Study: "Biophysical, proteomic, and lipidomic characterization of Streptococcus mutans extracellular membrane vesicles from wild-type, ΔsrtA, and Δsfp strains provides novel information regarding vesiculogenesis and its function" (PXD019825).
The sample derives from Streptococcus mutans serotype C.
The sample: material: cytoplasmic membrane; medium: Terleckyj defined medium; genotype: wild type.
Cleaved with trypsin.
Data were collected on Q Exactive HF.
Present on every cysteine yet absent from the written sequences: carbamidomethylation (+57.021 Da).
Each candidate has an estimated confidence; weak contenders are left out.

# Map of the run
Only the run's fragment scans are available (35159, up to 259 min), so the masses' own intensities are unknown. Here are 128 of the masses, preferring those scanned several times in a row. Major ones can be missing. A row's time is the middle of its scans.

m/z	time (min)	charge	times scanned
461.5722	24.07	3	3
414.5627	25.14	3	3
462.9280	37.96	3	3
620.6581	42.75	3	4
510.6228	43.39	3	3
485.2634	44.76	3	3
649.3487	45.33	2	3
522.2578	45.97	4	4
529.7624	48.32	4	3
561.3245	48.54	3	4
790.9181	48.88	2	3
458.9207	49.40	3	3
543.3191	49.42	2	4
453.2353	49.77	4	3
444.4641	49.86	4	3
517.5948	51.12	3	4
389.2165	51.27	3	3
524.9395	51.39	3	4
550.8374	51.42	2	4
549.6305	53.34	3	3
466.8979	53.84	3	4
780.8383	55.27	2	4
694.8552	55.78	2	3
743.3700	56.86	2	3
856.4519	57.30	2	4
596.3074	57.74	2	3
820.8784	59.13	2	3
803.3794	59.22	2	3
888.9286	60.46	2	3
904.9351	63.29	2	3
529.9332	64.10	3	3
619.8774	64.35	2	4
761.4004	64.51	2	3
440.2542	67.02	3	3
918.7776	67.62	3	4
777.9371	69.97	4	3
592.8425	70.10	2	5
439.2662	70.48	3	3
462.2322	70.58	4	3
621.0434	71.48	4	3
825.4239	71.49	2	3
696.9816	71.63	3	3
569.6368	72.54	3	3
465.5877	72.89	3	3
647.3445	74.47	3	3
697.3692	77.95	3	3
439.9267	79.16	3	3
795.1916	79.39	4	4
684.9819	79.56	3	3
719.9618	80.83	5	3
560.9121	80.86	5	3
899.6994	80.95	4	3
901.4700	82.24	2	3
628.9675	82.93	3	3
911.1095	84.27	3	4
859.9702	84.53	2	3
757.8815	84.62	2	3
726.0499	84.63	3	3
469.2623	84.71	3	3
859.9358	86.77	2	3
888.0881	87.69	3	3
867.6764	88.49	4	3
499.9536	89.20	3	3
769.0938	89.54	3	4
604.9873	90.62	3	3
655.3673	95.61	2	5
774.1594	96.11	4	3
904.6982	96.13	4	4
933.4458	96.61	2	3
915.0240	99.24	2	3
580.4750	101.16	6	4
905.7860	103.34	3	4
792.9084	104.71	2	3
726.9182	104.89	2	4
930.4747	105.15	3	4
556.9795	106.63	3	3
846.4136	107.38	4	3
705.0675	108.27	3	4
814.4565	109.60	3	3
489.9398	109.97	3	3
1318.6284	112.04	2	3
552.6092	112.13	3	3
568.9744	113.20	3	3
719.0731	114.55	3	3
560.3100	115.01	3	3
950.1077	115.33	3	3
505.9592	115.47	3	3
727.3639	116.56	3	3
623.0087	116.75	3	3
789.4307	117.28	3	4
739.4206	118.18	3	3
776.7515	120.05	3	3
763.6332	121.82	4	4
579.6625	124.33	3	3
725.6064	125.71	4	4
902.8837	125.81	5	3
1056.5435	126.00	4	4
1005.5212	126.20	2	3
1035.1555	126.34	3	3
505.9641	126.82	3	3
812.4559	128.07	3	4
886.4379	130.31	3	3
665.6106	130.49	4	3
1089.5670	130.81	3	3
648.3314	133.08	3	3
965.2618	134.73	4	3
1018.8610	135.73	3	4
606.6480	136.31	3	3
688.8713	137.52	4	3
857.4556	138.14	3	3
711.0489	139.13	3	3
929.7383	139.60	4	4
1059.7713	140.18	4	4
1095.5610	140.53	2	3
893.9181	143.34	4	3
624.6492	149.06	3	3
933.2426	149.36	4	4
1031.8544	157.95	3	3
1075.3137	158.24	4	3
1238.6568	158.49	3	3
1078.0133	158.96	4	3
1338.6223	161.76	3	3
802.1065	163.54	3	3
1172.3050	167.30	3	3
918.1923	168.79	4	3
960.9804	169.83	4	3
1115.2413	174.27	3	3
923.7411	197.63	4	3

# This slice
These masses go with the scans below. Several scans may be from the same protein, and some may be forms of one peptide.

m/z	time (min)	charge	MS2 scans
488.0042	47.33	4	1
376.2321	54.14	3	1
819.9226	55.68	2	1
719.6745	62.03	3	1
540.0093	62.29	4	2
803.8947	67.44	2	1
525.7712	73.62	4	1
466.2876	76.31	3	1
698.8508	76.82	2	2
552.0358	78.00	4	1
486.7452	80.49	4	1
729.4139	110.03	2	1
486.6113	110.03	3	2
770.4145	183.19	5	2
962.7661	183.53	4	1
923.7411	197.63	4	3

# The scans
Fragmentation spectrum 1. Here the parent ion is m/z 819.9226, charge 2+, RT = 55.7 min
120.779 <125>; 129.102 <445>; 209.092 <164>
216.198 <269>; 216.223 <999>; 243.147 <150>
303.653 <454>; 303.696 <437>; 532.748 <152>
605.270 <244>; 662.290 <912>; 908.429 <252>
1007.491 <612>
Fragment ions: 605.270 (y6), 662.290 (y7), 908.429 (y9), 1007.491 (y10), 243.147 (b2), 129.102 (y1-18)
Match: NKEFIVFVGPSGCGK
Match confidence: highly likely
Protein: Multiple sugar-binding transport ATP-binding protein MsmK (msmK, Q00752)

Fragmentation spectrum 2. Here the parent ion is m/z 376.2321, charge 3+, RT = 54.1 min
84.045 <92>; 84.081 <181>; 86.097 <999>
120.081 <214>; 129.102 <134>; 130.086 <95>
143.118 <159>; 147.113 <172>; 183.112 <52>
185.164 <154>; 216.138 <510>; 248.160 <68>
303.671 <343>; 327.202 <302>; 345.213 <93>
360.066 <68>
Fragment ions: 147.113 (y1), 248.160 (y2), 345.213 (y3), 327.202 (b3), 129.102 (y1-18), 130.086 (y1-17), 185.164 (a2), 84.045 (immonium Q-17), 84.081 (immonium K-17), 86.097 (immonium L/I)
Match: VINLLQTPTK
Match confidence: highly likely
Protein: Methionine import ATP-binding protein MetN (metN, Q93DA2)

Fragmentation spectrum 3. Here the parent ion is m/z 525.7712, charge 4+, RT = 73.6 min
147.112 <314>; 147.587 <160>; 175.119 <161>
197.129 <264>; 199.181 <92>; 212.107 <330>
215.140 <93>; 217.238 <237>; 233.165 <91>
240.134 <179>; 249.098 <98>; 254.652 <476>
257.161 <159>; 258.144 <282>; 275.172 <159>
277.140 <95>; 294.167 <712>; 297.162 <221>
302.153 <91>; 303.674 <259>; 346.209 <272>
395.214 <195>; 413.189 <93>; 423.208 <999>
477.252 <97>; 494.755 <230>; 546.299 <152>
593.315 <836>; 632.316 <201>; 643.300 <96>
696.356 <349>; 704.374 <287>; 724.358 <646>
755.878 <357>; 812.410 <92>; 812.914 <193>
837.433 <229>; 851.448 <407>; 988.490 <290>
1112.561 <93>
Fragment ions: 147.112 (y1), 275.172 (y2), 346.209 (y3), 477.252 (y4), 704.374 (y6), 851.448 (y7), 988.490 (y8), 494.755 (y8^2), 632.316 (y10^2), 294.167 (b2), 147.587 (b2^2), 423.208 (b3), 212.107 (b3^2), 593.315 (b5), 297.162 (b5^2), 724.358 (b6), 837.433 (b7), 1112.561 (b9), 755.878 (b12^2), 812.410 (b13^2), 257.161 (y2-18), 258.144 (y2-17), 277.140 (b2-17), 395.214 (a3), 696.356 (a6), 302.153 (internal-IGM)
Match: RHEIGMIFQHFNLMAQK
Match confidence: almost certain
Protein: Methionine import ATP-binding protein MetN (metN, Q93DA2)

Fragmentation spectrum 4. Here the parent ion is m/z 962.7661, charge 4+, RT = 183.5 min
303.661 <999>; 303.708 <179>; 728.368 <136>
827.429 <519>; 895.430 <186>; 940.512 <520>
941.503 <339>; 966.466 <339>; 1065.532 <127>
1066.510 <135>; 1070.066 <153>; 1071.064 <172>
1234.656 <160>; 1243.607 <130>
Fragment ions: 1070.066 (y19^2), 728.368 (b7), 827.429 (b8), 940.512 (b9)
Match: TPVGEMIVILEGAATNIDQALNDLTHSDLTVTVLKR
Match confidence: about even
Protein: Methionine import ATP-binding protein MetN (metN, Q93DA2), if the peptide is right

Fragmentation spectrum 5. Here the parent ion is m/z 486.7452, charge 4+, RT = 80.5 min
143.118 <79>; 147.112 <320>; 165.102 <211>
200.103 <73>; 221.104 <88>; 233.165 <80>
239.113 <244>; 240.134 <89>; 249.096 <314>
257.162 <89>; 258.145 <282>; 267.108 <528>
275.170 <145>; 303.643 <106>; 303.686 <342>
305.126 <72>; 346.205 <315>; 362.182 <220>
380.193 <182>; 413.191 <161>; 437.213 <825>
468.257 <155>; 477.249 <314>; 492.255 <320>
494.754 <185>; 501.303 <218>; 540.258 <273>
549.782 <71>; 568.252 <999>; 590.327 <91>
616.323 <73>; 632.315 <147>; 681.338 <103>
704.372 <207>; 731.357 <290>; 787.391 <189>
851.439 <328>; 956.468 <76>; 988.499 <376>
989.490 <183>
Compared with scan 3, this peptide measures about 156.10 Da lighter. Recurring here: that scan's y2, y3, y4, y6, y7, y8, y8^2 and y10^2. Moved by the same mass: scan 3's b3 to 267.108 (b2 here), b5 to 437.213 (b4 here), b6 to 568.252 (b5 here), b7 to 681.338 (b6 here), b9 to 956.468 (b8 here).
Fragment ions: 147.112 (y1), 275.170 (y2), 346.205 (y3), 477.249 (y4), 590.327 (y5), 704.372 (y6), 851.439 (y7), 988.499 (y8), 494.754 (y8^2), 632.315 (y10^2), 267.108 (b2), 380.193 (b3), 437.213 (b4), 568.252 (b5), 681.338 (b6), 956.468 (b8), 257.162 (y2-18), 258.145 (y2-17), 249.096 (b2-18), 362.182 (b3-18), 239.113 (a2), 540.258 (a5), 200.103 (internal-AQ), 413.191 (internal-FQH)
Match: HEIGMIFQHFNLMAQK
Match confidence: almost certain
Protein: Methionine import ATP-binding protein MetN (metN, Q93DA2)

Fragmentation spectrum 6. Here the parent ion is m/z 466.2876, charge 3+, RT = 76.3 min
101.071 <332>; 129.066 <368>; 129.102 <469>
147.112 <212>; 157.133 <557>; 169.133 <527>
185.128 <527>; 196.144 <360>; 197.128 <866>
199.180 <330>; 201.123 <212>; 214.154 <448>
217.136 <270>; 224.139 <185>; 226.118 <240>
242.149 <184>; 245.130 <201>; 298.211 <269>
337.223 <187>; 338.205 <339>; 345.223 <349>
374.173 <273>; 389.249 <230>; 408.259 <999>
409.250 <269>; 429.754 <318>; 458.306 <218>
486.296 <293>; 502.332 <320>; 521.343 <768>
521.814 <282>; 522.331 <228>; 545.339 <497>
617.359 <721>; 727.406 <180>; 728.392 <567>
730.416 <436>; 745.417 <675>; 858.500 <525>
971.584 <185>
Fragment ions: 147.112 (y1), 389.249 (y3), 502.332 (y4), 617.359 (y5), 745.417 (y6), 858.500 (y7), 429.754 (y7^2), 971.584 (y8), 486.296 (y8^2), 521.814 (y9^2), 242.149 (b2), 129.102 (y1-18), 727.406 (y6-18), 728.392 (y6-17), 224.139 (b2-18), 337.223 (b3-18), 338.205 (b3-17), 408.259 (b4-18), 521.343 (b5-18), 522.331 (b5-17), 101.071 (a1), 214.154 (a2), 157.133 (internal-LA-28), 185.128 (internal-LA), 298.211 (internal-ILA)
Match: QILALLQDLNKK
Match confidence: almost certain
Protein: Methionine import ATP-binding protein MetN (metN, Q93DA2)
Probably co-isolated: IMEVPVGQSLIGR (3+), giving 245.130 (b2), 345.223 (y3), 374.173 (b3), 458.306 (y4), 545.339 (y5), 730.416 (y7)

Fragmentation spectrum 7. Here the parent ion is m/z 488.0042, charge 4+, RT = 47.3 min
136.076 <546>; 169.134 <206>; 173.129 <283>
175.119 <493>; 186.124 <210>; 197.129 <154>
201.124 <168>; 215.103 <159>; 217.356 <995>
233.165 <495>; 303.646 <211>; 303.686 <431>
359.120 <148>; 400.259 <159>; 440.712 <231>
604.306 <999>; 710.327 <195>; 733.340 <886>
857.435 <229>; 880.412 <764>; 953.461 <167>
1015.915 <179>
Fragment ions: 175.119 (y1), 604.306 (y5), 880.412 (y7), 440.712 (y7^2), 186.124 (b2), 400.259 (b4), 857.435 (b8), 173.129 (internal-TV-28), 201.124 (internal-TV), 215.103 (internal-VD), 359.120 (internal-DQD)
Match: GKITVDQDVIFEN[Deamidated]GEKR
Match confidence: highly likely
Protein: Methionine import ATP-binding protein MetN (metN, Q93DA2)

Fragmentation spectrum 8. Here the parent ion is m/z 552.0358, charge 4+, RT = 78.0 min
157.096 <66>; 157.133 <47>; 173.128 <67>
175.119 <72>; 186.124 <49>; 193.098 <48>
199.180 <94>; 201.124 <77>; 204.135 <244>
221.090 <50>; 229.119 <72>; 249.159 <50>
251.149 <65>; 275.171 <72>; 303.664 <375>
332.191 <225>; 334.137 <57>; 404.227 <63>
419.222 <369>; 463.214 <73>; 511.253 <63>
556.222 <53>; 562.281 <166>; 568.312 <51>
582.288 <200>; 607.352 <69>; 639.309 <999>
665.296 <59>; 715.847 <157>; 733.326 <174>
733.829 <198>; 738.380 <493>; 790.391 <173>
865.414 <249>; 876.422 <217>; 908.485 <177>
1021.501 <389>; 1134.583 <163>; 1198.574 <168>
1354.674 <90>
Fragment ions: 204.135 (y2), 275.171 (y3), 332.191 (y4), 419.222 (y5), 582.288 (y6), 639.309 (y7), 738.380 (y8), 908.485 (y10), 157.096 (b2), 607.352 (b6), 1021.501 (b10), 511.253 (b10^2), 1134.583 (b11), 1354.674 (b13), 186.124 (y2-18), 173.128 (internal-VT-28), 193.098 (internal-YG-28), 201.124 (internal-VT), 221.090 (internal-YG), 229.119 (internal-DI), 251.149 (internal-HI)
Match: GVTVHINQGDIYGIVGYSGAGK
Match confidence: almost certain
Protein: Methionine import ATP-binding protein MetN (metN, Q93DA2)

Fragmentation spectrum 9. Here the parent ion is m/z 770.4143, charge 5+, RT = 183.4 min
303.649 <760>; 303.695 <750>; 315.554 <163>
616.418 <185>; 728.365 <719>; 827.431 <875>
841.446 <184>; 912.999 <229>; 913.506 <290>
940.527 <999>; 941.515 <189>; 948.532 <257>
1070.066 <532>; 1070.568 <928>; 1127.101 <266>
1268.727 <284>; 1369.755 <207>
Fragment ions: 616.418 (y5), 1268.727 (y11), 1369.755 (y12), 912.999 (y16^2), 948.532 (y17^2), 1070.066 (y19^2), 728.365 (b7), 827.431 (b8), 940.527 (b9), 913.506 (y16^2+i), 1070.568 (y19^2+i)
Match: TPVGEMIVILEGAATNIDQALNDLTHSDLTVTVLKR
Match confidence: highly likely
Protein: Methionine import ATP-binding protein MetN (metN, Q93DA2)

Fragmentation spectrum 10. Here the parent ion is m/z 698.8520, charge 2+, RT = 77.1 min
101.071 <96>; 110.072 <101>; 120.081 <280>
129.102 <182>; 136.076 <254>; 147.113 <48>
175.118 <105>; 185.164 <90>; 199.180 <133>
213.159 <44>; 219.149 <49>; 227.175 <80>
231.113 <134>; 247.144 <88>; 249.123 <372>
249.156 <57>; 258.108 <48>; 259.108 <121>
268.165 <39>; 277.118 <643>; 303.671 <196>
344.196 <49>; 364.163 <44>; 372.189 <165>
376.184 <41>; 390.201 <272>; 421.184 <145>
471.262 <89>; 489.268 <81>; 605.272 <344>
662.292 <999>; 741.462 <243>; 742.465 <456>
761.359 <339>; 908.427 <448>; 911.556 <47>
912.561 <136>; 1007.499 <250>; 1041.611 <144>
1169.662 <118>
Relative to scan 1, the neutral mass is about 242.14 Da lighter. The peaks in common include scan 1's y6, y7, y9 and y10.
Fragment ions: 147.113 (y1), 364.163 (y3), 421.184 (y4), 605.272 (y6), 662.292 (y7), 761.359 (y8), 908.427 (y9), 1007.499 (y10), 277.118 (b2), 390.201 (b3), 489.268 (b4), 129.102 (y1-18), 259.108 (b2-18), 372.189 (b3-18), 471.262 (b4-18), 249.123 (a2), 185.164 (internal-IV-28), 213.159 (internal-IV), 219.149 (internal-VF-28), 247.144 (internal-VF), 120.081 (immonium F)
Match: EFIVFVGPSGCGK
Match confidence: almost certain
Protein: Multiple sugar-binding transport ATP-binding protein MsmK (msmK, Q00752)

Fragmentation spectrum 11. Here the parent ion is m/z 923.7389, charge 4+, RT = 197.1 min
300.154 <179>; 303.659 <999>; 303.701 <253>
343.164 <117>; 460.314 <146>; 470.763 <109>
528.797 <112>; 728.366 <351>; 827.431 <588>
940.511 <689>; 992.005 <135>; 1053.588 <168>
Relative to scan 9, this peptide measures about 156.11 Da lighter. The peaks in common include scan 9's b7, b8 and b9. Moved by the same mass, divided by the ion's charge: scan 9's y5 to 460.314 (y4 here), y19^2 to 992.005 (y18^2 here).
Fragment ions: 460.314 (y4), 992.005 (y18^2), 728.366 (b7), 827.431 (b8), 940.511 (b9), 1053.588 (b10), 300.154 (internal-LEG)
Match: TPVGEMIVILEGAATNIDQALNDLTHSDLTVTVLK
Match confidence: about even
Protein: Methionine import ATP-binding protein MetN (metN, Q93DA2), if the peptide is right

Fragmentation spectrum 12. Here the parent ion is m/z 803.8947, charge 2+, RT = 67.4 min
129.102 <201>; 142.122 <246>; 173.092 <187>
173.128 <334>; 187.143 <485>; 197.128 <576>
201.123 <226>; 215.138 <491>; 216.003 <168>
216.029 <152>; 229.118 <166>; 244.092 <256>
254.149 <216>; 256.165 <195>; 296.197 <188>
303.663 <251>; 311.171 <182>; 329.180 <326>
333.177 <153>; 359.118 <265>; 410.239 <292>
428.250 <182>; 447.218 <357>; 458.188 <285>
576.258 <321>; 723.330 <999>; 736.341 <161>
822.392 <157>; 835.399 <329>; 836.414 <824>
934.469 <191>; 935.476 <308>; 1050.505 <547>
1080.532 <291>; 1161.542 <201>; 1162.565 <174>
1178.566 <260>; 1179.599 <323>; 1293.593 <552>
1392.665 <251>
Fragment ions: 333.177 (y3), 447.218 (y4), 576.258 (y5), 723.330 (y6), 836.414 (y7), 935.476 (y8), 1050.505 (y9), 1178.566 (y10), 1293.593 (y11), 1392.665 (y12), 215.138 (b2), 129.102 (y1-18), 1161.542 (y10-17), 197.128 (b2-18), 296.197 (b3-18), 187.143 (a2), 173.128 (internal-TV-28), 201.123 (internal-TV), 244.092 (internal-DQ), 359.118 (internal-DQD), 458.188 (internal-VDQD)
Match: ITVDQDVIFENGEK
Match confidence: highly likely
Protein: Methionine import ATP-binding protein MetN (metN, Q93DA2)

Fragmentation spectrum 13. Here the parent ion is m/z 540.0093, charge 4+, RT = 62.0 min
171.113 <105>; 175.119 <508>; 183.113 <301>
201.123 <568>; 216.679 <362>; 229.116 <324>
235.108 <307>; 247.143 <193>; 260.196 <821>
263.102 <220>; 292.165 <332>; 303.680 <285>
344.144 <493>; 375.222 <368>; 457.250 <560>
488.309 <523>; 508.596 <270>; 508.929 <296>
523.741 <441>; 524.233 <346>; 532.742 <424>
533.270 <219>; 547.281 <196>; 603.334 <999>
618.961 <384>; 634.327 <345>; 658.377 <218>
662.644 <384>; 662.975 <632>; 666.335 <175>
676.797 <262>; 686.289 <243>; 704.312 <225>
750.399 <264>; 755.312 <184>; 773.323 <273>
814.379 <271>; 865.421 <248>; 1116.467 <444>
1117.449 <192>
Fragment ions: 260.196 (y2), 375.222 (y3), 488.309 (y4), 603.334 (y5), 750.399 (y6), 865.421 (y7), 547.281 (y9^2), 292.165 (b2), 814.379 (b7), 532.742 (b9^2), 704.312 (b12^2), 523.741 (b9-18^2), 524.233 (b9-17^2), 344.144 (internal-VED), 686.289 (internal-PNSSHY)
Match: KYPNSSHYSVEDFDLDIK
Match confidence: almost certain
Protein: Multiple sugar-binding transport ATP-binding protein MsmK (msmK, Q00752)

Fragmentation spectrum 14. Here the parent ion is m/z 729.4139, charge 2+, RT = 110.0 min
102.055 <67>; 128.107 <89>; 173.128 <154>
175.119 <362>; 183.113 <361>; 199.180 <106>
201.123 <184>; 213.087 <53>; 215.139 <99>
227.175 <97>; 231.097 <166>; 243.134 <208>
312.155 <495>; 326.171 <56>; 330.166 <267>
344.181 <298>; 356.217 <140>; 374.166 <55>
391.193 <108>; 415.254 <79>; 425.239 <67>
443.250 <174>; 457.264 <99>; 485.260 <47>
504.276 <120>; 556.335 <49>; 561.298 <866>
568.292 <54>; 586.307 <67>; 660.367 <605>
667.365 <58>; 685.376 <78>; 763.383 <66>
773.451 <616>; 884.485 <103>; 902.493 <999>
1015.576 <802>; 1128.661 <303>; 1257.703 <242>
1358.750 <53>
Fragment ions: 175.119 (y1), 391.193 (y3), 504.276 (y4), 561.298 (y5), 660.367 (y6), 773.451 (y7), 902.493 (y8), 1015.576 (y9), 1128.661 (y10), 1257.703 (y11), 1358.750 (y12), 201.123 (b2), 330.166 (b3), 443.250 (b4), 556.335 (b5), 685.376 (b6), 374.166 (y3-17), 884.485 (y8-18), 183.113 (b2-18), 312.155 (b3-18), 425.239 (b4-18), 667.365 (b6-18), 173.128 (a2), 415.254 (a4), 199.180 (internal-LL-28), 213.087 (internal-TE-18), 215.139 (internal-LT), 227.175 (internal-LL), 231.097 (internal-TE), 243.134 (internal-EL), 326.171 (internal-TEL-18), 344.181 (internal-TEL), 356.217 (internal-ELL), 457.264 (internal-TELL), 485.260 (internal-ELLE), 102.055 (immonium E)
Match: VTELLELVGLTDR
Match confidence: almost certain
Protein: Methionine import ATP-binding protein MetN (metN, Q93DA2)

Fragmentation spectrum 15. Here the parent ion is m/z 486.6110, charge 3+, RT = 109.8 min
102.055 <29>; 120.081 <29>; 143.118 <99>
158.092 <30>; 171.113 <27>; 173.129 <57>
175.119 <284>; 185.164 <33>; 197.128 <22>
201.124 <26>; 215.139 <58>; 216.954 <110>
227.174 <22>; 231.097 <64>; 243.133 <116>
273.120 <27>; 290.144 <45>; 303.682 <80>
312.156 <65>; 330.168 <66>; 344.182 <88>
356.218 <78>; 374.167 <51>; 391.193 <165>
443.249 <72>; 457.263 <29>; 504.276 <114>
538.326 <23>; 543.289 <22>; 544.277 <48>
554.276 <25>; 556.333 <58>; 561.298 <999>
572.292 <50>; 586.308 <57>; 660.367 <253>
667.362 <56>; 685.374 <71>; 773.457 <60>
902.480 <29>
Same neutral mass as scan 14, in a different charge state and at about the same time. Shared peaks include scan 14's b5, b6, y1, y3, y4, y5, y6 and y7.
Fragment ions: 175.119 (y1), 290.144 (y2), 391.193 (y3), 504.276 (y4), 561.298 (y5), 660.367 (y6), 773.457 (y7), 201.124 (b2), 330.168 (b3), 443.249 (b4), 556.333 (b5), 685.374 (b6), 158.092 (y1-17), 273.120 (y2-17), 374.167 (y3-17), 543.289 (y5-18), 544.277 (y5-17), 312.156 (b3-18), 538.326 (b5-18), 667.362 (b6-18), 173.129 (a2), 143.118 (internal-GL-28), 171.113 (internal-GL), 197.128 (internal-LT-18), 215.139 (internal-LT), 227.174 (internal-LL), 231.097 (internal-TE), 243.133 (internal-EL), 344.182 (internal-TEL), 356.218 (internal-ELL), 457.263 (internal-TELL), 102.055 (immonium E)
Match: VTELLELVGLTDR
Match confidence: almost certain
Protein: Methionine import ATP-binding protein MetN (metN, Q93DA2)

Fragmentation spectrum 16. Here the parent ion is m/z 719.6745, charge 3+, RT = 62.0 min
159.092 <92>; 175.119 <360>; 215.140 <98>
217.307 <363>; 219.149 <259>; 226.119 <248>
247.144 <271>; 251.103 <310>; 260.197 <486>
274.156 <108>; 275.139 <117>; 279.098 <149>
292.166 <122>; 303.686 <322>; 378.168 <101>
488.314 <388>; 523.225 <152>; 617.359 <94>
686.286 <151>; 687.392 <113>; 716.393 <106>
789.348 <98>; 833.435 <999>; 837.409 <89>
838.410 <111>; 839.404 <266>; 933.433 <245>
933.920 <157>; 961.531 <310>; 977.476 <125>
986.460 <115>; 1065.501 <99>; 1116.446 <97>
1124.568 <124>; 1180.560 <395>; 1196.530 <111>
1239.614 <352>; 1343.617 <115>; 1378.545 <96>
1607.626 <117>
The same neutral mass as scan 13, in a different charge state and at about the same time. Shared peaks include scan 13's b2, y2 and y4.
Fragment ions: 260.197 (y2), 488.314 (y4), 1180.560 (y10), 1343.617 (y11), 933.433 (y16^2), 292.166 (b2), 274.156 (b2-18), 275.139 (b2-17), 523.225 (internal-PNSSH), 686.286 (internal-PNSSHY)
Match: KYPNSSHYSVEDFDLDIK
Match confidence: highly likely
Protein: Multiple sugar-binding transport ATP-binding protein MsmK (msmK, Q00752)

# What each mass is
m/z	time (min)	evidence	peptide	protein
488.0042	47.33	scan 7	GKITVDQDVIFEN[Deamidated]GEKR	metN
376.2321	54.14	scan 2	VINLLQTPTK	metN
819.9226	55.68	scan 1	NKEFIVFVGPSGCGK	msmK
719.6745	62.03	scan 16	KYPNSSHYSVEDFDLDIK	msmK
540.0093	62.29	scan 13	KYPNSSHYSVEDFDLDIK	msmK
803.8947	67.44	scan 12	ITVDQDVIFENGEK	metN
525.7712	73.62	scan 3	RHEIGMIFQHFNLMAQK	metN
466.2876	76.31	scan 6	QILALLQDLNKK	metN
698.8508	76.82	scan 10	EFIVFVGPSGCGK	msmK
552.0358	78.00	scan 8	GVTVHINQGDIYGIVGYSGAGK	metN
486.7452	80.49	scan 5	HEIGMIFQHFNLMAQK	metN
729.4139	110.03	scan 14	VTELLELVGLTDR	metN
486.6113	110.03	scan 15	VTELLELVGLTDR	metN
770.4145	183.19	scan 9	TPVGEMIVILEGAATNIDQALNDLTHSDLTVTVLKR	metN
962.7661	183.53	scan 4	TPVGEMIVILEGAATNIDQALNDLTHSDLTVTVLKR (uncertain)	metN, if the peptide is right
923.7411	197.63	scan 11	TPVGEMIVILEGAATNIDQALNDLTHSDLTVTVLK (uncertain)	metN, if the peptide is right

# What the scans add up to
- Scans 1, 10, 13 and 16: 3 peptides of Multiple sugar-binding transport ATP-binding protein MsmK (msmK, Q00752). These scans cover residues 12-44 of its 377 residues.
- Scans 2, 3, 5, 6, 7, 8, 9, 12, 14 and 15: 9 peptides of Methionine import ATP-binding protein MetN (metN, Q93DA2). These scans cover residues 27-48, 54-80, 90-106, 130-142, 187-198 and 317-352 of its 354 residues. Scans 4 and 11 may belong here too.